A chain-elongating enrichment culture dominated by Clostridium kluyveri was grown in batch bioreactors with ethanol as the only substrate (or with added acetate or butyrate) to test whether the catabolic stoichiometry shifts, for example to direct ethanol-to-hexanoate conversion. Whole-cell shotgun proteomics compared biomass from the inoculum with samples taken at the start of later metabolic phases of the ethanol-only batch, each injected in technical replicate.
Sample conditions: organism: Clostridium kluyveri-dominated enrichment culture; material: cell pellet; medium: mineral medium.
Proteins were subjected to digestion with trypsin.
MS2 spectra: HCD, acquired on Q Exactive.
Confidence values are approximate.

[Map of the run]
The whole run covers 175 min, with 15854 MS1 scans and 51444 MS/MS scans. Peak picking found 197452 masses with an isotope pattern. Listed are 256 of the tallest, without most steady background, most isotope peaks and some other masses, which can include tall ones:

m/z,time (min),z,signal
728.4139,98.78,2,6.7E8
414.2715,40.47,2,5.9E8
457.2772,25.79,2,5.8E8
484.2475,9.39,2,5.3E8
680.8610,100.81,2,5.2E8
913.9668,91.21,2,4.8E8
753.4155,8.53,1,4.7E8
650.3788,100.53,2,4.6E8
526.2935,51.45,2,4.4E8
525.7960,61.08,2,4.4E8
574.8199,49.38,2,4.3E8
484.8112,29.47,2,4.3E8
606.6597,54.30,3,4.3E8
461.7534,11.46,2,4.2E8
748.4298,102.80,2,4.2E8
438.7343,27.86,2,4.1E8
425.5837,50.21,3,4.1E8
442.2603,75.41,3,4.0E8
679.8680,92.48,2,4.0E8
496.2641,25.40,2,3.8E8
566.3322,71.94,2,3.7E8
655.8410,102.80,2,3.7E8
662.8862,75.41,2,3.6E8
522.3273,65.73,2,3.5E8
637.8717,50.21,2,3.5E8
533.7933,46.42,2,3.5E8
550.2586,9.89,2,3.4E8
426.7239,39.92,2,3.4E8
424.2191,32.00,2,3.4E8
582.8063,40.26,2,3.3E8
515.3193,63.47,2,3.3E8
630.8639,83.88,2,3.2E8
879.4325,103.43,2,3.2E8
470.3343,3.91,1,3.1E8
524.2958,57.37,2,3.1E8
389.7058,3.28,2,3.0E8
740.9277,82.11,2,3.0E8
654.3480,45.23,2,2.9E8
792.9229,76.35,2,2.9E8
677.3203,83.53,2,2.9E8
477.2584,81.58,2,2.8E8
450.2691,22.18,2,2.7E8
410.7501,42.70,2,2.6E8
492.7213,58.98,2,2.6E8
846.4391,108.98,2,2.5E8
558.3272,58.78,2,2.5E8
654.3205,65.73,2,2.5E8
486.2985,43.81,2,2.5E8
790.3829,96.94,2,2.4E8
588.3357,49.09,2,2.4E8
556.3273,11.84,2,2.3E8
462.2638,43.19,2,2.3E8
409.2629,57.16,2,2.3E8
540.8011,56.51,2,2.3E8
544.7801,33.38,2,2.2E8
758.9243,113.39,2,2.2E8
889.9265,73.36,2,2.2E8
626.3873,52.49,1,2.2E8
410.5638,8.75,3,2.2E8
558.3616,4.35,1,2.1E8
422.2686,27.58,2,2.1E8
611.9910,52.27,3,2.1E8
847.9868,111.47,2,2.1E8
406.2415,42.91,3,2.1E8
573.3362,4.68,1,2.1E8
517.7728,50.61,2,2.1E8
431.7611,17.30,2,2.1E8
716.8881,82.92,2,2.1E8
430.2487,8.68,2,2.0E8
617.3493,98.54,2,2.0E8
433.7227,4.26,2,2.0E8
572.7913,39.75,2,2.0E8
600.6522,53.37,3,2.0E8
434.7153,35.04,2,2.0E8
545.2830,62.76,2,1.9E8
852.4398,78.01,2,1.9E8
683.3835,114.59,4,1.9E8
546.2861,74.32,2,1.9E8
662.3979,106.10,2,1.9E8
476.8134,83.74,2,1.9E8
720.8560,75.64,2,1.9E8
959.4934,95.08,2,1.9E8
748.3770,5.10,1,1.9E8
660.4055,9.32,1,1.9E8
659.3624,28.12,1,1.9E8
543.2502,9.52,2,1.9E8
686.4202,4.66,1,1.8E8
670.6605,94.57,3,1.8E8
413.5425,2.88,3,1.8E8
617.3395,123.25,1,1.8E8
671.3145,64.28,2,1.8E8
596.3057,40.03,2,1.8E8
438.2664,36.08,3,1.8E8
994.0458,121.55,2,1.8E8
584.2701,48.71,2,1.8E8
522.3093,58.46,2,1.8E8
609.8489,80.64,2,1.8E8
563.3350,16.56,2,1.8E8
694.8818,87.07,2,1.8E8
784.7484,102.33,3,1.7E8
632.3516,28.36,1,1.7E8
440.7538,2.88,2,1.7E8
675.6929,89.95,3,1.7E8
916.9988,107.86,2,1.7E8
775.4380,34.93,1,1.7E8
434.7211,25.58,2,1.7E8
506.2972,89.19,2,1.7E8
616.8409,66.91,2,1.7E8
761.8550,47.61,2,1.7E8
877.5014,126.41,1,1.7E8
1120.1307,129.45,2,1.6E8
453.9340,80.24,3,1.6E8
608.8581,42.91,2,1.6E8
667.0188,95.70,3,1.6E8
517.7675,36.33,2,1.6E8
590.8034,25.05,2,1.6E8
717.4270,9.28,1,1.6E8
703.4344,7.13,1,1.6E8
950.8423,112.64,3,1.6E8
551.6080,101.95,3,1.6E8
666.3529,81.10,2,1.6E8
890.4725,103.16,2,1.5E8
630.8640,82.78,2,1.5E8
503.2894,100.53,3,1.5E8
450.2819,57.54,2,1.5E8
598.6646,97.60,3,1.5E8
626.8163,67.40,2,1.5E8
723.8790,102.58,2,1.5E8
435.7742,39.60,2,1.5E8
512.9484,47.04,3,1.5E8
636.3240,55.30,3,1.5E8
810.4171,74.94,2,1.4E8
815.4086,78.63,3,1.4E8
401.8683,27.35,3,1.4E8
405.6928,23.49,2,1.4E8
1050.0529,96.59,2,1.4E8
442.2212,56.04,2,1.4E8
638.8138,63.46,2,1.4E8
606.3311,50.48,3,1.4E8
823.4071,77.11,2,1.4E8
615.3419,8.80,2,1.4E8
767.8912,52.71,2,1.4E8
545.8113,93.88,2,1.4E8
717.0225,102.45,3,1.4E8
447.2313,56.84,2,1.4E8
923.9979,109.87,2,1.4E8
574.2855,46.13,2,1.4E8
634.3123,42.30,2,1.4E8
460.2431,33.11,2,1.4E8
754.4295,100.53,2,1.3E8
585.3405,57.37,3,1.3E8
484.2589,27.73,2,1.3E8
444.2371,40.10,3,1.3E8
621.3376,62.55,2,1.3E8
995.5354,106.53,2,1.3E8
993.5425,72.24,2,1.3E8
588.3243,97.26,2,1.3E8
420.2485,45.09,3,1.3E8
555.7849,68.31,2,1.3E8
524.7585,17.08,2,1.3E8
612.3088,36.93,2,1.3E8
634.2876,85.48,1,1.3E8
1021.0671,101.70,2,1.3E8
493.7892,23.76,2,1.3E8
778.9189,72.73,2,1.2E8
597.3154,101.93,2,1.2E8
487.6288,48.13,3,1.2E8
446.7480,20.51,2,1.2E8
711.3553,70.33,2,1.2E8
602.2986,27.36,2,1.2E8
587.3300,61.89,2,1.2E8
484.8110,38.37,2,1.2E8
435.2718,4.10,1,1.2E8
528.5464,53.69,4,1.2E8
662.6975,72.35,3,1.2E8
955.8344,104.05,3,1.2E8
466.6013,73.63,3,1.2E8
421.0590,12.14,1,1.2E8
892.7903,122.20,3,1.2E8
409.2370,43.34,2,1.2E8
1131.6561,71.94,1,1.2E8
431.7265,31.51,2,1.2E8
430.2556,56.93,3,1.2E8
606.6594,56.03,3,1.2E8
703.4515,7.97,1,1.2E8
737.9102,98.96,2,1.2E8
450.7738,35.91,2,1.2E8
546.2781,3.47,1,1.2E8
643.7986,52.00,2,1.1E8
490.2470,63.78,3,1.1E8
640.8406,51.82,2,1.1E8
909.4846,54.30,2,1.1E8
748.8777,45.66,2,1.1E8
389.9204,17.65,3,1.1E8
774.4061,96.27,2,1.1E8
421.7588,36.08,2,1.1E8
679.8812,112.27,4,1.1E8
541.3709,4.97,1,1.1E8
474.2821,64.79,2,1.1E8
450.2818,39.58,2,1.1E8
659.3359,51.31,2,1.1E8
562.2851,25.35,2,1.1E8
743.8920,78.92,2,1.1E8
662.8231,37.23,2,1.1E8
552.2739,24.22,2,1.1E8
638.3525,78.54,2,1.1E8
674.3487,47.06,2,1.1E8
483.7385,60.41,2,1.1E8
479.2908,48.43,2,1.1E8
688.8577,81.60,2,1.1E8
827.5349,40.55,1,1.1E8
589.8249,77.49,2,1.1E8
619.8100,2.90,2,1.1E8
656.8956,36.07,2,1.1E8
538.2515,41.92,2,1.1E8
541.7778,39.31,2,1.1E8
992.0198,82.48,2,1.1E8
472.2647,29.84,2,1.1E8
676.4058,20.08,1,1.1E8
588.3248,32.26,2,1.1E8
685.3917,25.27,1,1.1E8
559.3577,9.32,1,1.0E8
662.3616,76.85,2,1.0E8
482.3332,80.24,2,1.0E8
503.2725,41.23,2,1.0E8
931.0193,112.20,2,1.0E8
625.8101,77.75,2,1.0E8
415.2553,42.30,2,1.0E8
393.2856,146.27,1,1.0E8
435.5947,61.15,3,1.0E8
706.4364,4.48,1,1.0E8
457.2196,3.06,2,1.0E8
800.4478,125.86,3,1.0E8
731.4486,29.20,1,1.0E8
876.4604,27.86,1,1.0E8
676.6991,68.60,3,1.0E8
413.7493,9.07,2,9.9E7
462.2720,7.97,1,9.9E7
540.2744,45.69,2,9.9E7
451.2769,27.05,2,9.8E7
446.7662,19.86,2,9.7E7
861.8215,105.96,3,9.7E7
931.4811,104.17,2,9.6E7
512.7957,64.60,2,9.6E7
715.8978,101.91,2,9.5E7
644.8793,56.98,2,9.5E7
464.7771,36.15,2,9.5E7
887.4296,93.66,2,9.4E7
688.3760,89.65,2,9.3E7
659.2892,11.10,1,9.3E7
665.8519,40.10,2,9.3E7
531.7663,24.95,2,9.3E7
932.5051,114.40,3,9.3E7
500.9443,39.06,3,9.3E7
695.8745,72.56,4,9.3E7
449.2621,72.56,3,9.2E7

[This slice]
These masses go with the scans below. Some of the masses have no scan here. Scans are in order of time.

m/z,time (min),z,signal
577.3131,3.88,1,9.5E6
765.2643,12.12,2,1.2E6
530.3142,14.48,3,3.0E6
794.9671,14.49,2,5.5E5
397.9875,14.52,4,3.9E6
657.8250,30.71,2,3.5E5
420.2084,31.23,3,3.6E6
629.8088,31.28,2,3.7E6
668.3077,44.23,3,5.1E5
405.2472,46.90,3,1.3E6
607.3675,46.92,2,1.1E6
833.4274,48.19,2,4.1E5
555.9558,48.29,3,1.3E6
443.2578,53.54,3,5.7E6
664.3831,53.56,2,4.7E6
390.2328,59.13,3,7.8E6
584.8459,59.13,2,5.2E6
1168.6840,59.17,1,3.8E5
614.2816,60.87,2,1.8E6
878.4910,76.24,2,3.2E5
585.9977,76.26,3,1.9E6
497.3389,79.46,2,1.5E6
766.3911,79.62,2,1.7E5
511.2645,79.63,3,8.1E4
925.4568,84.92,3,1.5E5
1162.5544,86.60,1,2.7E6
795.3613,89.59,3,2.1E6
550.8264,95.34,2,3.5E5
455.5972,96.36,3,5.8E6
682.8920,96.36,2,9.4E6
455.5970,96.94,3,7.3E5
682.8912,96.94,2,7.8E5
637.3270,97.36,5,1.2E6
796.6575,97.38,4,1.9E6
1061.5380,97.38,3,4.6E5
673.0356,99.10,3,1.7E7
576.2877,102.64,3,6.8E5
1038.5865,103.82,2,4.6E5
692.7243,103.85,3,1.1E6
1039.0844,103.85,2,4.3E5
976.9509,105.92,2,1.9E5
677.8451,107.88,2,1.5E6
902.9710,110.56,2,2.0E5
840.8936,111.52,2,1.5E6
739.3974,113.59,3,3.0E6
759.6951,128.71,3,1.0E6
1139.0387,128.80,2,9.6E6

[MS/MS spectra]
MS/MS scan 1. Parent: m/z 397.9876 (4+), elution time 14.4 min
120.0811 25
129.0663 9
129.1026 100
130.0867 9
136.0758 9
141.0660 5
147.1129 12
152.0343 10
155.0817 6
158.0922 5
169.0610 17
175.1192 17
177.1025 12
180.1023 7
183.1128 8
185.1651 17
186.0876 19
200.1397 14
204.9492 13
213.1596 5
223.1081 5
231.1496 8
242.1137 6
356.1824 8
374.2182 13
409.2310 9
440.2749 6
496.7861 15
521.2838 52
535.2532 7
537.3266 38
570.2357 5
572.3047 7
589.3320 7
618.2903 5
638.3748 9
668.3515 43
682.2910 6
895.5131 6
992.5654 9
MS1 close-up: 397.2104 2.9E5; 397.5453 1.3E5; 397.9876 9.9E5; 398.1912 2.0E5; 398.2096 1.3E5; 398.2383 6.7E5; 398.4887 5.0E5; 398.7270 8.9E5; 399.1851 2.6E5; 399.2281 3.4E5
Top hit: GQVLAKPGSITPHRK 99%
Ion assignments:
- y1-H2O, 129.1026
- y1-NH3, 130.0867
- y1, 147.1129
- a2, 158.0922
- b2-NH3, 169.0610
- b2, 186.0876
- internal-PGS, 242.1137
- y3, 440.2749
- y9++, 496.7861
- y4, 537.3266
- y5, 638.3748
- y8, 895.5131
- y9, 992.5654

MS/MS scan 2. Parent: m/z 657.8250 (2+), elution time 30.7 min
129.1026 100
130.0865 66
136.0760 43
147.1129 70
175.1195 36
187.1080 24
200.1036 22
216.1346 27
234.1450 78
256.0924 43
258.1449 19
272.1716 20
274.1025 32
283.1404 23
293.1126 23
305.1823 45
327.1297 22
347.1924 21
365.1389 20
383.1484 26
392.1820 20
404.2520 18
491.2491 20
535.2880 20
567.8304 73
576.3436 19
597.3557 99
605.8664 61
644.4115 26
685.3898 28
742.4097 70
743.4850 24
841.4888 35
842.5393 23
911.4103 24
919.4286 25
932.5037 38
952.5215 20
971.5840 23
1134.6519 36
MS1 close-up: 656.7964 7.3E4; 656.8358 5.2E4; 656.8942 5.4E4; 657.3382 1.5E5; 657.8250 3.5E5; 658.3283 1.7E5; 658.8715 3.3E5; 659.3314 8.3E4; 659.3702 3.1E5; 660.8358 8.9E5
Top hit: MNHSDLAAAVASK 99%
Ion assignments:
- y1-H2O, 129.1026
- y1-NH3, 130.0865
- y1, 147.1129
- y2-H2O, 216.1346
- y2, 234.1450
- internal-VAS, 258.1449
- y3, 305.1823
- b3-H2O, 365.1389
- b3, 383.1484
- y4, 404.2520
- y11++, 535.2880
- b9, 911.4103
- y10, 932.5037

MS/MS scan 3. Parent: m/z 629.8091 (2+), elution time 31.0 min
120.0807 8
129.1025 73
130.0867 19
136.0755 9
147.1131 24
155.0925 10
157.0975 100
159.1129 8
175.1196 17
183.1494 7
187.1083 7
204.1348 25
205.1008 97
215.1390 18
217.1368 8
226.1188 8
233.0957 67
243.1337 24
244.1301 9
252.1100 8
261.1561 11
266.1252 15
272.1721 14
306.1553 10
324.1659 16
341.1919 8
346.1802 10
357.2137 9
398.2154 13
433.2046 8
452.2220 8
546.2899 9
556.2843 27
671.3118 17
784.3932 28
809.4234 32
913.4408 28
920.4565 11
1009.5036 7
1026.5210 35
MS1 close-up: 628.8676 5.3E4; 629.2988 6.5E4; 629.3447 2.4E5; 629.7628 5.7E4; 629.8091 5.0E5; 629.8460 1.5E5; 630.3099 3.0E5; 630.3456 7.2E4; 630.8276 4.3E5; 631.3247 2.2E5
Top hit: TMLELDGTHNK 99%
Ion assignments:
- y1-H2O, 129.1025
- y1-NH3, 130.0867
- y1, 147.1131
- a2, 205.1008
- internal-LE-CO, 215.1390
- b2, 233.0957
- internal-LE, 243.1337
- y2-NH3, 244.1301
- internal-HN, 252.1100
- y2, 261.1561
- b3, 346.1802
- y3, 398.2154
- y5, 556.2843
- y6, 671.3118
- y7, 784.3932
- y8, 913.4408
- y9-NH3, 1009.5036
- y9, 1026.5210

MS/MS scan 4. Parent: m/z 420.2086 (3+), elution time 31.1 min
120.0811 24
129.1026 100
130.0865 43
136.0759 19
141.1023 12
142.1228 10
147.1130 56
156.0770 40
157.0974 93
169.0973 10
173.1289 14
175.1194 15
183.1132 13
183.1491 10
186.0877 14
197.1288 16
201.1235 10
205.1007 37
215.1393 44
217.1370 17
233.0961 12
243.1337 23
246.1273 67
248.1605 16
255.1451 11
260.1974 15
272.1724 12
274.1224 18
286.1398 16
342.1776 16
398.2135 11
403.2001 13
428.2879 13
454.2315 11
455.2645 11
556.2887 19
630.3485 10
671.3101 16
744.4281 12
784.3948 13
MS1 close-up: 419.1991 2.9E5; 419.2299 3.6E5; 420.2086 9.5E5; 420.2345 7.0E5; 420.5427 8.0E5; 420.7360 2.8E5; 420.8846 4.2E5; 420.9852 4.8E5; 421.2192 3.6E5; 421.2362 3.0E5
Same neutral mass as scan 3, in a different charge state and at about the same time. Shared peaks include scan 3's b2, y1, y3, y5, y6 and y7.
Top hit: TMLELDGTHNK 99%
Ion assignments:
- y1-H2O, 129.1026
- y1-NH3, 130.0865
- y1, 147.1130
- a2, 205.1007
- b2, 233.0961
- internal-LDG, 286.1398
- y3, 398.2135
- y5, 556.2887
- y6, 671.3101
- y7, 784.3948

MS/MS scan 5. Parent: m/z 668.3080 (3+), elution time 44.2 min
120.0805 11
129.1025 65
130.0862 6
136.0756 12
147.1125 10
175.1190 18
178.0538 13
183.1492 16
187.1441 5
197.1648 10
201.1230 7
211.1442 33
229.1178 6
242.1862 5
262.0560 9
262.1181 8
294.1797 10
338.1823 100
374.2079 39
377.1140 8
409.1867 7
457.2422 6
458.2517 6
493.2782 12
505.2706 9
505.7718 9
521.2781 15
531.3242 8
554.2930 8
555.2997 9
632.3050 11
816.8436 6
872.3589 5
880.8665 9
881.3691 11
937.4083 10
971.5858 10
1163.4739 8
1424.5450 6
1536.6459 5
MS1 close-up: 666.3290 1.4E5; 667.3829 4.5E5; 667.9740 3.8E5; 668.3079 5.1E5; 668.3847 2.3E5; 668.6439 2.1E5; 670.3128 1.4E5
Top hit: KLEMGNNNESFREDYR with an M+1 precursor 90%
Ion assignments:
- immonium F, 120.0805
- immonium Y, 136.0756
- y1, 175.1190
- b2, 242.1862
- y2, 338.1823
- y14-NH3++, 872.3589
- y14++, 880.8665
- y14++ M+1, 881.3691
- y15++, 937.4083

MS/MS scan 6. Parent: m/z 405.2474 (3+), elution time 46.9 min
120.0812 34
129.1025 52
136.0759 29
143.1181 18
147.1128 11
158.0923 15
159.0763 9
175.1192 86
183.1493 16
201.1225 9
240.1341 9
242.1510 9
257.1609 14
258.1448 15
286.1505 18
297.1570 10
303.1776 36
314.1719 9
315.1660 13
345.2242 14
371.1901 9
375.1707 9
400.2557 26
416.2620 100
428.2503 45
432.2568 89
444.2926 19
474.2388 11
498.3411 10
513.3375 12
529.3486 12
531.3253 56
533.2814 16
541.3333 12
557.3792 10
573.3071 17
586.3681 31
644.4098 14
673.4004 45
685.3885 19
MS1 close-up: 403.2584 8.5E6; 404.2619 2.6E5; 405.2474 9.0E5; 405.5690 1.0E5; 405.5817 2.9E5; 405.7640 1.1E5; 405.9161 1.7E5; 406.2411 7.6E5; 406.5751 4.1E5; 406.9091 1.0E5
Top hit: KGEIISGIIQR 99%
Ion assignments:
- y1-NH3, 158.0923
- y1, 175.1192
- internal-IS, 201.1225
- internal-ISG-H2O, 240.1341
- internal-IQ, 242.1510
- internal-ISG, 258.1448
- y2-NH3, 286.1505
- b3-H2O, 297.1570
- y2, 303.1776
- b3, 315.1660
- a4, 400.2557
- y3, 416.2620
- b4, 428.2503
- a5, 513.3375
- y4, 529.3486
- b5, 541.3333
- y5, 586.3681
- y6, 673.4004
- b7, 685.3885

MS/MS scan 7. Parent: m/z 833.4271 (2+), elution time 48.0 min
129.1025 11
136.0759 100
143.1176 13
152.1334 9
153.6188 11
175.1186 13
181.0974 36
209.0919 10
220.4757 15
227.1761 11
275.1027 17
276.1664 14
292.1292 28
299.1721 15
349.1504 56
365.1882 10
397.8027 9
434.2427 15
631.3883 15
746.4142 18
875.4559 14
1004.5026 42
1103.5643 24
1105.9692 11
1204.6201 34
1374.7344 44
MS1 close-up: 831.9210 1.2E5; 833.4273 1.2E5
Top hit: YQGLTVEEDTNLRK 99%
Ion assignments:
- y1-H2O, 129.1025
- immonium Y, 136.0759
- b2-NH3, 275.1027
- b2, 292.1292
- internal-QGL, 299.1721
- b3, 349.1504
- y5, 631.3883
- y6, 746.4142
- y7, 875.4559
- y8, 1004.5026
- y9, 1103.5643
- y10, 1204.6201
- y12, 1374.7344

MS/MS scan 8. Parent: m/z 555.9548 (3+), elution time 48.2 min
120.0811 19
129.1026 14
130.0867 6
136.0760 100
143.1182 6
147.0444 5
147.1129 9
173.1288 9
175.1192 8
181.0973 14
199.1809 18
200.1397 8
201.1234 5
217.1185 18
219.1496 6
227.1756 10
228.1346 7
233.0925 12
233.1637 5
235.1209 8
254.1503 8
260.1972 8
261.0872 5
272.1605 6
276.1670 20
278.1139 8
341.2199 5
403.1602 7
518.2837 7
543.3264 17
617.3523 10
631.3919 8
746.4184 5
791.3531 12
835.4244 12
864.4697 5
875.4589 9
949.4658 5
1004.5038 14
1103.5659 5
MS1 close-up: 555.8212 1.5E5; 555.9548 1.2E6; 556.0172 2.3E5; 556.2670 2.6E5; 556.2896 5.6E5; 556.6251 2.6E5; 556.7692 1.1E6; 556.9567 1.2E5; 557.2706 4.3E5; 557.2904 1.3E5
Same neutral mass as scan 7, in a different charge state and at about the same time. The peaks in common include that scan's y5, y6, y7, y8 and y9.
Top hit: YQGLTVEEDTNLRK 90%
Ion assignments:
- y1-H2O, 129.1026
- y1-NH3, 130.0867
- immonium Y, 136.0760
- y1, 147.1129
- y3-NH3++, 200.1397
- internal-GLT-H2O, 254.1503
- internal-GLT, 272.1605
- y5, 631.3919
- y6, 746.4184
- y7, 875.4589
- y8, 1004.5038
- y9, 1103.5659
Probable second peptide in the scan: YNSMVEELK, charge 2, m/z 556.77; its peaks: y2 260.1972, b2 278.1139, y4 518.2837, y5 617.3523, y7 835.4244, y8 949.4658

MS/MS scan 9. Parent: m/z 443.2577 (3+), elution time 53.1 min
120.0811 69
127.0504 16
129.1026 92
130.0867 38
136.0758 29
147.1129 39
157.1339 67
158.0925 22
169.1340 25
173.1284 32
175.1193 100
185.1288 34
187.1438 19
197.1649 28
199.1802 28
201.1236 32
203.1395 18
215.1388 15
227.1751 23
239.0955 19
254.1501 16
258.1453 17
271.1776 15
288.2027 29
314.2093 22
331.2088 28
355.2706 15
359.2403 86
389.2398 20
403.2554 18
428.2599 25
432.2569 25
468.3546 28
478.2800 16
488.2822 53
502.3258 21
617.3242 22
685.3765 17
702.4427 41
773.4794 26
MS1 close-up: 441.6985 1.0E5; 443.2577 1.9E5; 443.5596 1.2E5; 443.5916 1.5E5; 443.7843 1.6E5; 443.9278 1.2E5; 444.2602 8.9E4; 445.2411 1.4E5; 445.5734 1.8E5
Top hit: KLLLAGDEEALR 99%
Ion assignments:
- y1-NH3, 158.0925
- b3-H2O++, 169.1340
- y1, 175.1193
- y2-NH3, 271.1776
- y2, 288.2027
- b3, 355.2706
- y3, 359.2403
- b4, 468.3546
- y4, 488.2822
- y5, 617.3242

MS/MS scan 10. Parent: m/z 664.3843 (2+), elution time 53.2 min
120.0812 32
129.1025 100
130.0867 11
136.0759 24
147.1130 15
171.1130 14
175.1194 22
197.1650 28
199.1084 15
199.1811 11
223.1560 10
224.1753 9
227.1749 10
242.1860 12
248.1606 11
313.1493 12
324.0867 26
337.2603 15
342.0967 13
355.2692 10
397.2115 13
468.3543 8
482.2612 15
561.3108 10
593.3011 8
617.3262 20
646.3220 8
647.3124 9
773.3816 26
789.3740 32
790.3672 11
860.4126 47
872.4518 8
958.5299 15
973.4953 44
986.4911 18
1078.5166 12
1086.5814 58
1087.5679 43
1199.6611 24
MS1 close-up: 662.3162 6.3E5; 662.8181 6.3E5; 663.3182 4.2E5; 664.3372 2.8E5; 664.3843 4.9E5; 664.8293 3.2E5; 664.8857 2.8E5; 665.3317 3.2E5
Same neutral mass as scan 9, in a different charge state and at about the same time. Shared peaks include that scan's b3, b4, y1 and y5.
Top hit: KLLLAGDEEALR 99%
Ion assignments:
- y1, 175.1194
- b2-H2O, 224.1753
- b2, 242.1860
- b3-H2O, 337.2603
- b3, 355.2692
- b4, 468.3543
- y5, 617.3262
- y7, 789.3740
- y8, 860.4126
- y9, 973.4953
- y10, 1086.5814
- y11, 1199.6611

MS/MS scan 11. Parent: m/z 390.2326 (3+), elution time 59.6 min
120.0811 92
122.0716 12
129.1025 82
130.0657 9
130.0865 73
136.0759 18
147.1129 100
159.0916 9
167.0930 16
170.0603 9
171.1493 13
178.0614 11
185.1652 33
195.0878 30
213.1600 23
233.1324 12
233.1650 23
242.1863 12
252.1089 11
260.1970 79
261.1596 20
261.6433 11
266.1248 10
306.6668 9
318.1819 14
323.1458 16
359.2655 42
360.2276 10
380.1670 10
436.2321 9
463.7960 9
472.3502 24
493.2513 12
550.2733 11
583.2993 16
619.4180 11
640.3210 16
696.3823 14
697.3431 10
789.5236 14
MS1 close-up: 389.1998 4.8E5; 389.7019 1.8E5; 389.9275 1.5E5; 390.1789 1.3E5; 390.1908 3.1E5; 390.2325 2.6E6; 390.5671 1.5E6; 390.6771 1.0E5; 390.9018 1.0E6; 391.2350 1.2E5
Top hit: GGAGHGIFIVLK 99%
Ion assignments:
- immonium F, 120.0811
- y1-H2O, 129.1025
- y1-NH3, 130.0865
- y1, 147.1129
- internal-GH-CO, 167.0930
- internal-IV-CO, 185.1652
- internal-GH, 195.0878
- internal-IV, 213.1600
- internal-IF-CO, 233.1650
- y2-H2O, 242.1863
- internal-GHG, 252.1089
- y2, 260.1970
- internal-IF, 261.1596
- internal-AGH, 266.1248
- internal-GIF, 318.1819
- internal-GAGH, 323.1458
- y3, 359.2655
- internal-FIV, 360.2276
- b5, 380.1670
- y8++, 463.7960
- y4, 472.3502
- b7, 550.2733
- y5, 619.4180
- b8, 697.3431
- y7, 789.5236

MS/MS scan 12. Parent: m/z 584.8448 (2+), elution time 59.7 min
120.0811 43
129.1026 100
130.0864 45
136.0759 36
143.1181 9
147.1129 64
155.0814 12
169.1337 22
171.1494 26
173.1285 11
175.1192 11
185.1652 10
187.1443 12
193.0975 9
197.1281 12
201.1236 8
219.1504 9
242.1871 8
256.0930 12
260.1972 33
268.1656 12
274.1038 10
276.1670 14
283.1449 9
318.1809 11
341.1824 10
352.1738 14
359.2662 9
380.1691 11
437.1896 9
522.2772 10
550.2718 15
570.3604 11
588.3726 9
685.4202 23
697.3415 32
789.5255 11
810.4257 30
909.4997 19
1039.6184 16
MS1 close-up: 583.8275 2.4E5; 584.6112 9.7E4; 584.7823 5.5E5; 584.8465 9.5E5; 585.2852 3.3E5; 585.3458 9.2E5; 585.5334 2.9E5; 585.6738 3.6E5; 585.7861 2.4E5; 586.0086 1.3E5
The same neutral mass as scan 11, in a different charge state and at about the same time. Recurring here: that scan's b5, b7, b8, y1, y2, y3 and y7.
Top hit: GGAGHGIFIVLK 99%
Ion assignments:
- immonium F, 120.0811
- y1-H2O, 129.1026
- y1-NH3, 130.0864
- y1, 147.1129
- y2-H2O, 242.1871
- y2, 260.1972
- internal-GIF, 318.1809
- a5, 352.1738
- y3, 359.2662
- b5, 380.1691
- b6, 437.1896
- a7, 522.2772
- b7, 550.2718
- b8, 697.3415
- y7, 789.5255
- b9, 810.4257
- b10, 909.4997

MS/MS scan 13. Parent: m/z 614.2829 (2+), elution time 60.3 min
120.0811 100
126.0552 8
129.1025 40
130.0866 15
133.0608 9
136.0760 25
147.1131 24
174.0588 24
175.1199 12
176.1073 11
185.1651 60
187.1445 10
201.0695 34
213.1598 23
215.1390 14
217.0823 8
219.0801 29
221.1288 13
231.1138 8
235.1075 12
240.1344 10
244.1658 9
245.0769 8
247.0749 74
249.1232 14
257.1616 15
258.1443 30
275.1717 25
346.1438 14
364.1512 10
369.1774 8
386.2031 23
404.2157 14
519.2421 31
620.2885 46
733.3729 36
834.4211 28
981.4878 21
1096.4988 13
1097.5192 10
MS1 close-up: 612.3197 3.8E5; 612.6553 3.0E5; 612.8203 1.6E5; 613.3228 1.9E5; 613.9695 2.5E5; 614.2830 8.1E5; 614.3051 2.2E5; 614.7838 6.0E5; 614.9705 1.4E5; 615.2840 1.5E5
Top hit: MDFTLTN[+0.9840]EQK 99%
Ion assignments:
- immonium F, 120.0811
- y1-H2O, 129.1025
- y1-NH3, 130.0866
- y1, 147.1131
- internal-TL-CO, 187.1445
- internal-TL, 215.1390
- internal-TN[+0.9840], 217.0823
- a2, 219.0801
- internal-FT-CO, 221.1288
- internal-FT-H2O, 231.1138
- internal-N[+0.9840]E, 245.0769
- b2, 247.0749
- internal-FT, 249.1232
- y2-H2O, 257.1616
- y2-NH3, 258.1443
- y2, 275.1717
- internal-DFT, 364.1512
- y3-H2O, 386.2031
- y3, 404.2157
- y4, 519.2421
- y5, 620.2885
- y6, 733.3729
- y7, 834.4211
- y8, 981.4878

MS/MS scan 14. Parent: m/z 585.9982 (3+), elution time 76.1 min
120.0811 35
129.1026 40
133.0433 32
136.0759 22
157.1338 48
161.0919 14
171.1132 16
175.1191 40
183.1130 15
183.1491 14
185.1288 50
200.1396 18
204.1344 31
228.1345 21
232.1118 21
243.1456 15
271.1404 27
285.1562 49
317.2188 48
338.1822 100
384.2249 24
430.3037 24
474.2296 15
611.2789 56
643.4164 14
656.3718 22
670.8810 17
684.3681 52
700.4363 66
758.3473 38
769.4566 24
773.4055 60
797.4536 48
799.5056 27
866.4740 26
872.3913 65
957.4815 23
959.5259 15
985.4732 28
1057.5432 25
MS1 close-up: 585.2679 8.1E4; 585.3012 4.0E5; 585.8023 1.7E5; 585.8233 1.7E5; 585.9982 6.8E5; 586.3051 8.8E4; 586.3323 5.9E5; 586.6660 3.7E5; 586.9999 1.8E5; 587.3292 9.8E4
Top hit: TSERPIIC[+57.0215]VGGGVILGK 99%
Ion assignments:
- y1-H2O, 129.1026
- immonium C(cam), 133.0433
- a2, 161.0919
- y2, 204.1344
- internal-VGGG, 271.1404
- y3, 317.2188
- y4, 430.3037
- b4, 474.2296
- y7, 643.4164
- a6, 656.3718
- b6, 684.3681
- y8, 700.4363
- a7, 769.4566
- b7, 797.4536
- y9, 799.5056
- b8, 957.4815

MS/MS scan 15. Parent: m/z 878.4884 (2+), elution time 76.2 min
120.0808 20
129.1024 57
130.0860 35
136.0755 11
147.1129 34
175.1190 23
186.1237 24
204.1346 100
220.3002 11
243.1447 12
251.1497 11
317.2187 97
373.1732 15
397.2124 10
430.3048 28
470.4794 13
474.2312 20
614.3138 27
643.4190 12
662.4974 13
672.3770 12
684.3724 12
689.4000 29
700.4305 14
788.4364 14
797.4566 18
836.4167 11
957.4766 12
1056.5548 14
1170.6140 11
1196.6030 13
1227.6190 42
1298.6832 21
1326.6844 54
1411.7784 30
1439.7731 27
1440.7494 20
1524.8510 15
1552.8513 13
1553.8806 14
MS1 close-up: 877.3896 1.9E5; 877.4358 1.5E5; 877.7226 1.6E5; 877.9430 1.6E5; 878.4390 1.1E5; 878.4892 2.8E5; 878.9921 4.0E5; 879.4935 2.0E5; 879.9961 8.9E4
Same neutral mass as scan 14, in a different charge state and at about the same time. Recurring here: that scan's b6, b7, b8, y2, y3, y4, y7 and y8.
Top hit: TSERPIIC[+57.0215]VGGGVILGK 90%
Ion assignments:
- y1-H2O, 129.1024
- y1-NH3, 130.0860
- y1, 147.1129
- y2-H2O, 186.1237
- y2, 204.1346
- y3, 317.2187
- y4, 430.3048
- b4, 474.2312
- b12++, 614.3138
- y7, 643.4190
- b6, 684.3724
- y8, 700.4305
- b7, 797.4566
- b8, 957.4766
- b9, 1056.5548
- b11, 1170.6140
- b12, 1227.6190
- b13, 1326.6844
- a14, 1411.7784
- b14, 1439.7731
- b15, 1552.8513

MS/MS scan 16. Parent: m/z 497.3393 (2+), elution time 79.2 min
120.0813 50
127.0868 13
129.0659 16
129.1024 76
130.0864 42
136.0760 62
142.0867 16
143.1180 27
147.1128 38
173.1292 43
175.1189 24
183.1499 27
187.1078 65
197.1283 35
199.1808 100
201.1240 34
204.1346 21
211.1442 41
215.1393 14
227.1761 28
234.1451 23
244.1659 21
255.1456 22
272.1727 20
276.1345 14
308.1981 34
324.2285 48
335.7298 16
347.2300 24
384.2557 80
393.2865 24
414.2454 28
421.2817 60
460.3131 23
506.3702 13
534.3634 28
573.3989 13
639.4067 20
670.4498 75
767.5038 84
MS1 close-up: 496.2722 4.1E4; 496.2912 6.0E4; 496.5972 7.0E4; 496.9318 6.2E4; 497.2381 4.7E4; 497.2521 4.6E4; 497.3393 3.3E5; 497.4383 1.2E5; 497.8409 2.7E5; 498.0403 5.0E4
Top hit: LLPPLIISK 99%
Ion assignments:
- y1-H2O, 129.1024
- y1-NH3, 130.0864
- y1, 147.1128
- internal-IS-CO, 173.1292
- internal-LP-CO, 183.1499
- a2, 199.1808
- internal-IS, 201.1240
- internal-LP, 211.1442
- b2, 227.1761
- y2, 234.1451
- internal-LPP, 308.1981
- b3, 324.2285
- y6++, 335.7298
- y3, 347.2300
- y7++, 384.2557
- a4, 393.2865
- b4, 421.2817
- y4, 460.3131
- a5, 506.3702
- b5, 534.3634
- y5, 573.3989
- y6, 670.4498
- y7, 767.5038

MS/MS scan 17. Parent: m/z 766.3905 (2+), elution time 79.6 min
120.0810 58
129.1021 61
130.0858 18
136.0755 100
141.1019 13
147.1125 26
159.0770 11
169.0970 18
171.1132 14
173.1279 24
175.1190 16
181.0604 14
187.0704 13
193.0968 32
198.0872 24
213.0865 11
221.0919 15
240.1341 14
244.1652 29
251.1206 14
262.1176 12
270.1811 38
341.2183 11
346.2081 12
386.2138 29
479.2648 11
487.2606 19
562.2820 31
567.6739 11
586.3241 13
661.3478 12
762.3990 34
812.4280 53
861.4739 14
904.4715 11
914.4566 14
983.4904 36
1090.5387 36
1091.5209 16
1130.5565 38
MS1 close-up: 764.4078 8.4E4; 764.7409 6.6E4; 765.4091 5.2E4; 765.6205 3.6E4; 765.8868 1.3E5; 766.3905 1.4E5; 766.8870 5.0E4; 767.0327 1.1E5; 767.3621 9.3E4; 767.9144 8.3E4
Top hit: VGIMFGNPEVTPGGR with an M+1 precursor 99%
Ion assignments:
- immonium F, 120.0810
- a2, 129.1021
- y1, 175.1190
- b3, 270.1811
- y4, 386.2138
- y5, 487.2606
- y6, 586.3241
- y8, 812.4280
- y10, 983.4904
- y11, 1130.5565

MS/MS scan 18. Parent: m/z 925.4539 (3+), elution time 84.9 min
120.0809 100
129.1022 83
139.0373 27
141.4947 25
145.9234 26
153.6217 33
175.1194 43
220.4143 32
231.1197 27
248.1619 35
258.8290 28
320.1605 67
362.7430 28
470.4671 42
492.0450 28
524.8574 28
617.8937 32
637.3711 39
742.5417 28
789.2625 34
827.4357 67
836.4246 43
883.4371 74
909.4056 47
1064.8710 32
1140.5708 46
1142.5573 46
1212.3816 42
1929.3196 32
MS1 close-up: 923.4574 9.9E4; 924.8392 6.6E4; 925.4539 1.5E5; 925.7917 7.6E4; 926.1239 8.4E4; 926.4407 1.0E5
Top hit: unassigned

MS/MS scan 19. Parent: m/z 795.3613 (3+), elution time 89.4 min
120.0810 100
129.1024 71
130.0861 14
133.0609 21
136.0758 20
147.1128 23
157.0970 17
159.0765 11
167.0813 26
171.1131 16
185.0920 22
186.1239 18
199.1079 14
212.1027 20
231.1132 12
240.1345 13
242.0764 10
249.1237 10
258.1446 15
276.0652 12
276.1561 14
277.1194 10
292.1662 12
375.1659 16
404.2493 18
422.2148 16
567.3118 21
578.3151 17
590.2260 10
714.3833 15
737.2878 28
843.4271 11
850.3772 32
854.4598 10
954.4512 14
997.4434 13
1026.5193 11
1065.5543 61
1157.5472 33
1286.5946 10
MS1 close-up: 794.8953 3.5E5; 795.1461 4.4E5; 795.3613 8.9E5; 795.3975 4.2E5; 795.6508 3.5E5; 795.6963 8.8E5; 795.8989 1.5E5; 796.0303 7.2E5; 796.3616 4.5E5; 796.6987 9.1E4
Top hit: DC[+57.0215]GKEFIFTEGEQEFYKEK 99%
Ion assignments:
- immonium F, 120.0810
- y1-H2O, 129.1024
- y1-NH3, 130.0861
- immonium Y, 136.0758
- y1, 147.1128
- internal-GK, 186.1239
- internal-FT-H2O, 231.1132
- internal-FT, 249.1237
- y2-H2O, 258.1446
- b2, 276.0652
- y2, 276.1561
- internal-EF, 277.1194
- internal-YK, 292.1662
- y3, 404.2493
- y6++, 422.2148
- y4, 567.3118
- b5, 590.2260
- y5, 714.3833
- b6, 737.2878
- y6, 843.4271
- b7, 850.3772
- y7-NH3, 954.4512
- b8, 997.4434
- y9, 1157.5472
- y10, 1286.5946

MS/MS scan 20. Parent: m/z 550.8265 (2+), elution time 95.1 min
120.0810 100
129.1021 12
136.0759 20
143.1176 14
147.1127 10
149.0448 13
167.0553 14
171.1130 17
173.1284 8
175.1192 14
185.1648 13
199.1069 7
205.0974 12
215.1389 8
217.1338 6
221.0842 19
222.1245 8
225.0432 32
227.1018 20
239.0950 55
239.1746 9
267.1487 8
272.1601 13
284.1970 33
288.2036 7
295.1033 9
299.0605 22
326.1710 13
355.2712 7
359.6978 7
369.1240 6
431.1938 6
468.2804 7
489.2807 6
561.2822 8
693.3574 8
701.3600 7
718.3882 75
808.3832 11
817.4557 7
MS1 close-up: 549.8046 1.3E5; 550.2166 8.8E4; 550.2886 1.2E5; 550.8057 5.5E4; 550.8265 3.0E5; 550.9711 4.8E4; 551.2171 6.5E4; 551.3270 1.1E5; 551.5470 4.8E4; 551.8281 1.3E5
Top hit: LGLVPFGEIR 85%
Ion assignments:
- immonium F, 120.0810
- a2, 143.1176
- b2, 171.1130
- y1, 175.1192
- internal-FG, 205.0974
- b3, 284.1970
- y2, 288.2036
- y6++, 359.6978
- internal-PFGE, 431.1938
- y6-NH3, 701.3600
- y6, 718.3882
- y7, 817.4557

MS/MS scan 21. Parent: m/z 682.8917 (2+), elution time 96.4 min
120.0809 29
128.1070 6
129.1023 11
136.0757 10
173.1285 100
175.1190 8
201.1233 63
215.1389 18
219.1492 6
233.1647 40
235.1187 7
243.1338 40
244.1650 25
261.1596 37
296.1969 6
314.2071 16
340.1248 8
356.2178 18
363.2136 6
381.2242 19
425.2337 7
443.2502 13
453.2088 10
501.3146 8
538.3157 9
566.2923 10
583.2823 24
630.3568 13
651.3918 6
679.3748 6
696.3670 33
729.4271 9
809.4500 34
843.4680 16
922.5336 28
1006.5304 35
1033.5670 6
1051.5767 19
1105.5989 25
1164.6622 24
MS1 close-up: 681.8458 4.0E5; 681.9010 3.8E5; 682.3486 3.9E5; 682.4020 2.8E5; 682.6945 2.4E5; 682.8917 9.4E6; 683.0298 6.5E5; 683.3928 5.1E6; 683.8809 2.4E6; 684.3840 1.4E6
Top hit: TVLELLLSDHPK 99%
Ion assignments:
- y1-H2O, 129.1023
- a2, 173.1285
- b2, 201.1233
- internal-LE-CO, 215.1389
- internal-HP, 235.1187
- internal-LE, 243.1338
- y2, 244.1650
- b3-H2O, 296.1969
- b3, 314.2071
- internal-SDH, 340.1248
- internal-LEL, 356.2178
- y3-H2O, 363.2136
- y3, 381.2242
- b4, 443.2502
- internal-LSDH, 453.2088
- y5, 583.2823
- y6, 696.3670
- y7, 809.4500
- y8, 922.5336
- y9-H2O, 1033.5670
- y9, 1051.5767
- y10, 1164.6622

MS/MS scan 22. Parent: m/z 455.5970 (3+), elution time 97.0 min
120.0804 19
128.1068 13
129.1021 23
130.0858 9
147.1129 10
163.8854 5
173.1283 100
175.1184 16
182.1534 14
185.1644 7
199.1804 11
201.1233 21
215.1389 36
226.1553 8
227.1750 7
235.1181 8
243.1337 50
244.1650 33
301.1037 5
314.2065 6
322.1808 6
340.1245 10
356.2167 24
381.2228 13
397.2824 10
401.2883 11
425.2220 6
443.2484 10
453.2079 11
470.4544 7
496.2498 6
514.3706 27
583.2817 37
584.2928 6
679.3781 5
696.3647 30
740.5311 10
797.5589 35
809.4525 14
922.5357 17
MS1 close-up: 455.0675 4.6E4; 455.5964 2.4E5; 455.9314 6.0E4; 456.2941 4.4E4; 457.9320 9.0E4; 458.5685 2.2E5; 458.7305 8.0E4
The same neutral mass as scan 21, in a different charge state. Recurring here: scan 21's b3, b4, y2, y3, y5, y6, y7 and y8.
Top hit: TVLELLLSDHPK 99%
Ion assignments:
- y1-H2O, 129.1021
- y1-NH3, 130.0858
- y1, 147.1129
- a2, 173.1283
- internal-LL-CO, 199.1804
- b2, 201.1233
- internal-LE-CO, 215.1389
- y2-H2O, 226.1553
- internal-LL, 227.1750
- internal-HP, 235.1181
- internal-LE, 243.1337
- y2, 244.1650
- b3, 314.2065
- internal-SDH, 340.1245
- internal-LEL, 356.2167
- y3, 381.2228
- b4, 443.2484
- internal-LSDH, 453.2079
- y4, 496.2498
- y5, 583.2817
- y6, 696.3647
- y7, 809.4525
- y8, 922.5357

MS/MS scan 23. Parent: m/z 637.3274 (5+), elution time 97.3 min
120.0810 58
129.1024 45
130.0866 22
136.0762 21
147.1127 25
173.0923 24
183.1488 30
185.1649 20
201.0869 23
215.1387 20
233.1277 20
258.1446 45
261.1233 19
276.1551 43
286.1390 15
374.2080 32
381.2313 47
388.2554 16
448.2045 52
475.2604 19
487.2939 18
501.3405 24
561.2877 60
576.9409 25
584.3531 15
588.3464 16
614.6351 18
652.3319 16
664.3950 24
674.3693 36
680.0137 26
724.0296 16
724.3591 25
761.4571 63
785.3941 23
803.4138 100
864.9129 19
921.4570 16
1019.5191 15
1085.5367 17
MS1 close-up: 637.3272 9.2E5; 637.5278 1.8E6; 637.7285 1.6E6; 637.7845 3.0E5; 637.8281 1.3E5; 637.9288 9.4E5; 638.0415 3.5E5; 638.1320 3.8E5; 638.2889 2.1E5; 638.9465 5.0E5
Top hit: AEEVHHAKEEGVQFHLLTNPIEILGDEK 90%
Ion assignments:
- immonium F, 120.0810
- y1-H2O, 129.1024
- y1-NH3, 130.0866
- y1, 147.1127
- a2, 173.0923
- b2, 201.0869
- internal-LT, 215.1387
- y2-H2O, 258.1446
- y2, 276.1551
- internal-EGV, 286.1390
- y4, 448.2045
- y5, 561.2877
- b15+++, 576.9409
- b16+++, 614.6351
- b17+++, 652.3319
- y6, 674.3693
- b19+++, 724.0296
- b19+++ M+1, 724.3591
- y7, 803.4138
- b15++, 864.9129
- b16++, 921.4570
- b18-H2O++, 1019.5191
- b19++, 1085.5367

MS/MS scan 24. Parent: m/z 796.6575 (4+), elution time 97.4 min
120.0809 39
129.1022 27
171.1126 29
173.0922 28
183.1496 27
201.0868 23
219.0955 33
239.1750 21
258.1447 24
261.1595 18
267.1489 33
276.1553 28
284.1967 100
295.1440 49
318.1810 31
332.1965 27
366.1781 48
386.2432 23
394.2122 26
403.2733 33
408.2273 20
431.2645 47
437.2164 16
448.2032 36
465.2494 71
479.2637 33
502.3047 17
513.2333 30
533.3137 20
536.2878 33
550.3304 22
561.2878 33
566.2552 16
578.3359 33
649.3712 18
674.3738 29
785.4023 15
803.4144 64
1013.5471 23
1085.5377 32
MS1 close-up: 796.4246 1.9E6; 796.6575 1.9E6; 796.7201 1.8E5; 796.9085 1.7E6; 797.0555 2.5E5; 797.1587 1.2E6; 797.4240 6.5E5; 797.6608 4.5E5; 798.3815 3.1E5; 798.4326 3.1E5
Top hit: AEEVHHAKEEGVQFHLLTNPIEILGDEK with an M+1 precursor 90%
Ion assignments:
- immonium F, 120.0809
- y1-H2O, 129.1022
- a2, 173.0922
- b2, 201.0868
- y2-H2O, 258.1447
- y2, 276.1553
- internal-ILG, 284.1967
- internal-EVH, 366.1781
- y4, 448.2032
- y5, 561.2878
- b5, 566.2552
- y6, 674.3738
- y7-H2O, 785.4023
- y7, 803.4144
- y9, 1013.5471
- b19++, 1085.5377

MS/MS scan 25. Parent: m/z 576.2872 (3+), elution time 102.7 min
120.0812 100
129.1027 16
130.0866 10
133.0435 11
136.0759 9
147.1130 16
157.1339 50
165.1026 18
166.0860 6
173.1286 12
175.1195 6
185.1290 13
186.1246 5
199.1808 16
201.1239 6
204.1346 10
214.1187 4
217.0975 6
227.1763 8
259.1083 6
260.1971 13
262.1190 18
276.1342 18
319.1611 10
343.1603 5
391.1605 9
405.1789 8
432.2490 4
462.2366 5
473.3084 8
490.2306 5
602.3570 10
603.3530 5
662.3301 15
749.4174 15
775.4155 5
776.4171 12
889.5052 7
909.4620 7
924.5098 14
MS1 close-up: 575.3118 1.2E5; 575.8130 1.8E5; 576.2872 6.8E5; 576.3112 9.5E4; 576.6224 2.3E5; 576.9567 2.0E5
Top hit: AIFQEAGTC[+57.0215]FENVIK 99%
Ion assignments:
- immonium F, 120.0812
- y1-H2O, 129.1027
- y1-NH3, 130.0866
- immonium C(cam), 133.0435
- y1, 147.1130
- a2, 157.1339
- b2, 185.1290
- internal-NV-CO, 186.1246
- internal-NV, 214.1187
- y2, 260.1971
- internal-FQ, 276.1342
- internal-ENV, 343.1603
- internal-FEN, 391.1605
- internal-FQE, 405.1789
- y4, 473.3084
- internal-FENV, 490.2306
- y5, 602.3570
- y6, 749.4174
- y7, 909.4620

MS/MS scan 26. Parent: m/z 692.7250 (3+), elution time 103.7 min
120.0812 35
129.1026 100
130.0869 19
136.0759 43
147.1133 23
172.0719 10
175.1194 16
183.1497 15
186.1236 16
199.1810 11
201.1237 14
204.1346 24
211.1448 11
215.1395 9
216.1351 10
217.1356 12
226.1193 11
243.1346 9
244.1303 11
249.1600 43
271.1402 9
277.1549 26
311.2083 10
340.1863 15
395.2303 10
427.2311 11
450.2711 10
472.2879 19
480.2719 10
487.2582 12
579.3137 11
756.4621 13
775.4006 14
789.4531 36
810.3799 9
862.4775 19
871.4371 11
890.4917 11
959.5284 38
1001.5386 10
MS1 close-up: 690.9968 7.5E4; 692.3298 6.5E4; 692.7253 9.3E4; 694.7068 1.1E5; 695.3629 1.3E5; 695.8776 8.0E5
Top hit: SKLIGVSALSTETPLEFVGK 90%
Ion assignments:
- immonium F, 120.0812
- y1-H2O, 129.1026
- y1-NH3, 130.0869
- y1, 147.1133
- y2-H2O, 186.1236
- y2, 204.1346
- b2, 216.1351
- internal-GVS-H2O, 226.1193
- internal-GVS, 244.1303
- b3-H2O, 311.2083
- internal-PLE, 340.1863
- y7++, 395.2303
- y4, 450.2711
- internal-PLEF, 487.2582
- y5, 579.3137
- b8, 756.4621
- y7, 789.4531
- y8, 890.4917
- y9-H2O, 1001.5386

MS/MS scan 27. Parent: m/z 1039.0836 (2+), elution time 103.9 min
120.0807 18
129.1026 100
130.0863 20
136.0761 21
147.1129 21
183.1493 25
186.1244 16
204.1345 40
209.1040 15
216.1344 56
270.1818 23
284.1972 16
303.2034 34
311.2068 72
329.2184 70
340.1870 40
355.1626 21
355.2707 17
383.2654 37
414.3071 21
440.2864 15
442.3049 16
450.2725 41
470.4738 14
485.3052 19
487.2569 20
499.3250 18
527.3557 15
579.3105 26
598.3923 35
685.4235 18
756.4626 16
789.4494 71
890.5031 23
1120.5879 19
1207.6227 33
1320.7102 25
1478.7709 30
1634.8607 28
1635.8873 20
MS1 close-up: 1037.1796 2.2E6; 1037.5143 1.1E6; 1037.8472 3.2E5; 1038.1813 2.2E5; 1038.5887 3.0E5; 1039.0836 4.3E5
Top hit: SKLIGVSALSTETPLEFVGK with an M+1 precursor 99%
Ion assignments:
- immonium F, 120.0807
- y1-H2O, 129.1026
- y1-NH3, 130.0863
- y1, 147.1129
- y2-H2O, 186.1244
- y2, 204.1345
- b2, 216.1344
- internal-IGV, 270.1818
- internal-LIG, 284.1972
- y3, 303.2034
- b3-H2O, 311.2068
- b3, 329.2184
- internal-PLE, 340.1870
- internal-KLI, 355.2707
- internal-LIGV, 383.2654
- a4, 414.3071
- b4, 442.3049
- y4, 450.2725
- internal-PLEF, 487.2569
- b5, 499.3250
- y5, 579.3105
- b6, 598.3923
- b7, 685.4235
- b8, 756.4626
- y7, 789.4494
- y8, 890.5031
- y10, 1120.5879
- y11, 1207.6227
- y12, 1320.7102
- y14, 1478.7709
- y16, 1634.8607

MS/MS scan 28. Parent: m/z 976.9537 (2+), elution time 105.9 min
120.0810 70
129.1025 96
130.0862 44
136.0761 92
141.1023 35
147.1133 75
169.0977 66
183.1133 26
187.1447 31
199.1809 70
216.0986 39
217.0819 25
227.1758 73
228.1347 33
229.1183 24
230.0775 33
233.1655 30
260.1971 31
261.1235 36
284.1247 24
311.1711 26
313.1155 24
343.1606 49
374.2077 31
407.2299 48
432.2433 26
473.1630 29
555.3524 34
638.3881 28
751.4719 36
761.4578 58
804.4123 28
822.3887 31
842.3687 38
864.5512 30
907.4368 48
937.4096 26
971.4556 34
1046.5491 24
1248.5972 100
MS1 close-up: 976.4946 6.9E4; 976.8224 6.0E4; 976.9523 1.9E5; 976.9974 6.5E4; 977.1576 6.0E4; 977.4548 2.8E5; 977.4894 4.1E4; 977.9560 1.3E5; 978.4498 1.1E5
Top hit: LNDTNFPTIDWNDPYK 90%
Ion assignments:
- immonium F, 120.0810
- y1-H2O, 129.1025
- y1-NH3, 130.0862
- immonium Y, 136.0761
- y1, 147.1133
- b2, 228.1347
- b3, 343.1606
- y3, 407.2299
- y6, 822.3887
- y7, 937.4096
- y10, 1248.5972

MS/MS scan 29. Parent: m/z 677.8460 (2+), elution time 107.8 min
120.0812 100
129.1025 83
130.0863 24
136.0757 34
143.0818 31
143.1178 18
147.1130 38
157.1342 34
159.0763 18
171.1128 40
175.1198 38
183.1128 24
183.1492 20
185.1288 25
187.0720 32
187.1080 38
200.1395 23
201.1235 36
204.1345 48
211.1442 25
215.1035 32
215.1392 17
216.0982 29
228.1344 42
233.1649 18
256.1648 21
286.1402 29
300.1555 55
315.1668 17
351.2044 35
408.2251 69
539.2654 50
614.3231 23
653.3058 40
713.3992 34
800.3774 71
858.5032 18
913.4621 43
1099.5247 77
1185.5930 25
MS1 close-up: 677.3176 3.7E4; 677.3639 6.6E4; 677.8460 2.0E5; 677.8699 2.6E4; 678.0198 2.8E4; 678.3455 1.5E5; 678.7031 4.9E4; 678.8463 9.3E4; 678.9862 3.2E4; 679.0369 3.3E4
Top hit: AAIGELFNMGFGK 99%
Ion assignments:
- immonium F, 120.0812
- y1-H2O, 129.1025
- y1-NH3, 130.0863
- b2, 143.0818
- internal-IG-CO, 143.1178
- y1, 147.1130
- internal-AI-CO, 157.1342
- internal-GE-CO, 159.0763
- internal-IG, 171.1128
- internal-AI, 185.1288
- internal-GE, 187.0720
- y2-NH3, 187.1080
- y2, 204.1345
- b3, 256.1648
- internal-IGE, 300.1555
- y3, 351.2044
- y4, 408.2251
- y5, 539.2654
- y6, 653.3058
- y7, 800.3774
- y8, 913.4621
- y10, 1099.5247

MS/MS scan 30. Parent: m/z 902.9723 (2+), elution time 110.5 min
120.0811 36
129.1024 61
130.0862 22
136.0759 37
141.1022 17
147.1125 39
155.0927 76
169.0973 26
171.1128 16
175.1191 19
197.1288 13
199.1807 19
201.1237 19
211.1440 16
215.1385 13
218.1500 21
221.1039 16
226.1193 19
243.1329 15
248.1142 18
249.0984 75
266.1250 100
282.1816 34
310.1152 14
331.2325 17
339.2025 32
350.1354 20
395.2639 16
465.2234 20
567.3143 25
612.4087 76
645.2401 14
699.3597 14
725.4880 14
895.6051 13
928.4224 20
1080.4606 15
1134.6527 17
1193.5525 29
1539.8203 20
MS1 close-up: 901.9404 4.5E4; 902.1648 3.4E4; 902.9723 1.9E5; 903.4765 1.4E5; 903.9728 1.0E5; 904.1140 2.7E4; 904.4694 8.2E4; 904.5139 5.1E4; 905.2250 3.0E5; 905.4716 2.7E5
Top hit: HQPMDWDGIIPALLAK 90%
Ion assignments:
- y1-H2O, 129.1024
- y1-NH3, 130.0862
- internal-PA-CO, 141.1022
- y1, 147.1125
- internal-PA, 169.0973
- internal-GI, 171.1128
- y2-NH3, 201.1237
- internal-IP, 211.1440
- y2, 218.1500
- internal-QP, 226.1193
- b2-H2O, 248.1142
- b2-NH3, 249.0984
- b2, 266.1250
- internal-IPA, 282.1816
- y3, 331.2325
- internal-IIPA, 395.2639
- y6, 612.4087
- y7, 725.4880
- y9, 895.6051
- b9, 1080.4606
- b10, 1193.5525
- y14, 1539.8203

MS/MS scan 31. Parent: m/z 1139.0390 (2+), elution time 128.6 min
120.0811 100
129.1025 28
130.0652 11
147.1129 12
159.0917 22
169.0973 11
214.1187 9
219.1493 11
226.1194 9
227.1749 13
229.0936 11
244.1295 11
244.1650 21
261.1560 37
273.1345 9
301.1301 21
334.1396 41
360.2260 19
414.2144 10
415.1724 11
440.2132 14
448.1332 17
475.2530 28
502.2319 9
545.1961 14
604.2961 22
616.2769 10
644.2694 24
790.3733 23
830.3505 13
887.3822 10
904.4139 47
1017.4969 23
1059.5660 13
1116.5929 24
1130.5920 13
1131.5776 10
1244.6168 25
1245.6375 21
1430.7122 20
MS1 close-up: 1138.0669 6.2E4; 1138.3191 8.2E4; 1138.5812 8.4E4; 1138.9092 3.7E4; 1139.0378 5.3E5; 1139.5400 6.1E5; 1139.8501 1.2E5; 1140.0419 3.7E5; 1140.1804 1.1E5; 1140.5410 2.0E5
Top hit: ADFVNNWWNLINWEDVNK 99%
Ion assignments:
- immonium F, 120.0811
- y1-H2O, 129.1025
- y1, 147.1129
- immonium W, 159.0917
- internal-VN, 214.1187
- internal-LI, 227.1749
- internal-NN, 229.0936
- y2-NH3, 244.1295
- y2, 261.1560
- internal-NW-CO, 273.1345
- internal-NW, 301.1301
- b3, 334.1396
- y3, 360.2260
- internal-WNL, 414.2144
- internal-NNW, 415.1724
- y4, 475.2530
- internal-NWED, 545.1961
- y5, 604.2961
- b6-NH3, 644.2694
- y6, 790.3733
- b7-NH3, 830.3505
- y7-NH3, 887.3822
- y7, 904.4139
- y8, 1017.4969
- y9, 1130.5920
- y10, 1244.6168
- y11, 1430.7122

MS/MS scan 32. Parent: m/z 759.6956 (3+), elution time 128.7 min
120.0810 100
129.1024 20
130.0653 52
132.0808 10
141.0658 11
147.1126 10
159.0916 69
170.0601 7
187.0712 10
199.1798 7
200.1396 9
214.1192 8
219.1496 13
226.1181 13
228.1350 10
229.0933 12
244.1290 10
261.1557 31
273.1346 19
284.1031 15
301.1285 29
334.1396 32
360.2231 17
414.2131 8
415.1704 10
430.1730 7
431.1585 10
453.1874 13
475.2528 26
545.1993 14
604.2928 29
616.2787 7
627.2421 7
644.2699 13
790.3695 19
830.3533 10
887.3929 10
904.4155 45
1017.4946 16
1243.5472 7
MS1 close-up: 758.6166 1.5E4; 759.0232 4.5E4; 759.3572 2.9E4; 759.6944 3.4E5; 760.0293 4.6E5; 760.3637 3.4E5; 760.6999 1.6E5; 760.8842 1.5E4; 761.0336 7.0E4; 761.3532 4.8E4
Same neutral mass as scan 31, in a different charge state and at about the same time. Shared peaks include that scan's y1, y2, y3, y4, y5, y6, y7 and y8.
Top hit: ADFVNNWWNLINWEDVNK 99%
Ion assignments:
- immonium F, 120.0810
- y1-H2O, 129.1024
- y1, 147.1126
- immonium W, 159.0916
- b2, 187.0712
- internal-NL-CO, 200.1396
- internal-VN, 214.1192
- internal-NL, 228.1350
- internal-NN, 229.0933
- y2-NH3, 244.1290
- y2, 261.1557
- internal-NW-CO, 273.1346
- internal-NW, 301.1285
- b3, 334.1396
- y3, 360.2231
- internal-WNL, 414.2131
- internal-NNW, 415.1704
- internal-NWE, 430.1730
- internal-WED, 431.1585
- y4, 475.2528
- internal-NWED, 545.1993
- y5, 604.2928
- b6-NH3, 644.2699
- y6, 790.3695
- b7-NH3, 830.3533
- y7-NH3, 887.3929
- y7, 904.4155
- y8, 1017.4946
- b10-NH3, 1243.5472

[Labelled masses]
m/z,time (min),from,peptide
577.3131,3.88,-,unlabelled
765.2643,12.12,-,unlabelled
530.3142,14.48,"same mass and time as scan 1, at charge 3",GQVLAKPGSITPHRK
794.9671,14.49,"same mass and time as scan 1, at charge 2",GQVLAKPGSITPHRK
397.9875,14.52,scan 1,GQVLAKPGSITPHRK
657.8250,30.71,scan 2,MNHSDLAAAVASK
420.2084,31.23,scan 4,TMLELDGTHNK
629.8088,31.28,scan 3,TMLELDGTHNK
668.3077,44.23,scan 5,KLEMGNNNESFREDYR with an M+1 precursor
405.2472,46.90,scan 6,KGEIISGIIQR
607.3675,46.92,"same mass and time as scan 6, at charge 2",KGEIISGIIQR
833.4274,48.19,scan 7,YQGLTVEEDTNLRK
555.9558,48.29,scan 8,YQGLTVEEDTNLRK
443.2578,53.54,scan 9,KLLLAGDEEALR
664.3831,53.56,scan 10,KLLLAGDEEALR
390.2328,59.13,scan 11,GGAGHGIFIVLK
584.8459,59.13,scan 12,GGAGHGIFIVLK
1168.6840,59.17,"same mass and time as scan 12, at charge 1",GGAGHGIFIVLK
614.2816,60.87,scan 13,MDFTLTN[+0.9840]EQK
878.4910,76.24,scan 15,TSERPIIC[+57.0215]VGGGVILGK
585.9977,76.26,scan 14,TSERPIIC[+57.0215]VGGGVILGK
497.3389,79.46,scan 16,LLPPLIISK
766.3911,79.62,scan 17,VGIMFGNPEVTPGGR with an M+1 precursor
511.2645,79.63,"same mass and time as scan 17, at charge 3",VGIMFGNPEVTPGGR with an M+1 precursor
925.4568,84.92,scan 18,unlabelled
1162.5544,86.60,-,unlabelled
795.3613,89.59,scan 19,DC[+57.0215]GKEFIFTEGEQEFYKEK
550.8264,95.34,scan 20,LGLVPFGEIR
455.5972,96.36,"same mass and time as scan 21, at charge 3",TVLELLLSDHPK
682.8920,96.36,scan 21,TVLELLLSDHPK
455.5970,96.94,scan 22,TVLELLLSDHPK
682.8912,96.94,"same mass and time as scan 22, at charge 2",TVLELLLSDHPK
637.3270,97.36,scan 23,AEEVHHAKEEGVQFHLLTNPIEILGDEK
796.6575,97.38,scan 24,AEEVHHAKEEGVQFHLLTNPIEILGDEK with an M+1 precursor
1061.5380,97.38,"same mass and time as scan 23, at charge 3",AEEVHHAKEEGVQFHLLTNPIEILGDEK
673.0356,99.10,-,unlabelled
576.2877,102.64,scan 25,AIFQEAGTC[+57.0215]FENVIK
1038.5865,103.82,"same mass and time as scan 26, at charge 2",SKLIGVSALSTETPLEFVGK
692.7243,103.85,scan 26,SKLIGVSALSTETPLEFVGK
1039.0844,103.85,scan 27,SKLIGVSALSTETPLEFVGK with an M+1 precursor
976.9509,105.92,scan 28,LNDTNFPTIDWNDPYK
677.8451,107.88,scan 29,AAIGELFNMGFGK
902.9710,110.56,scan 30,HQPMDWDGIIPALLAK
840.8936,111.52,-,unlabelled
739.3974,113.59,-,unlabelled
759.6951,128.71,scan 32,ADFVNNWWNLINWEDVNK
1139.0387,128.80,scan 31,ADFVNNWWNLINWEDVNK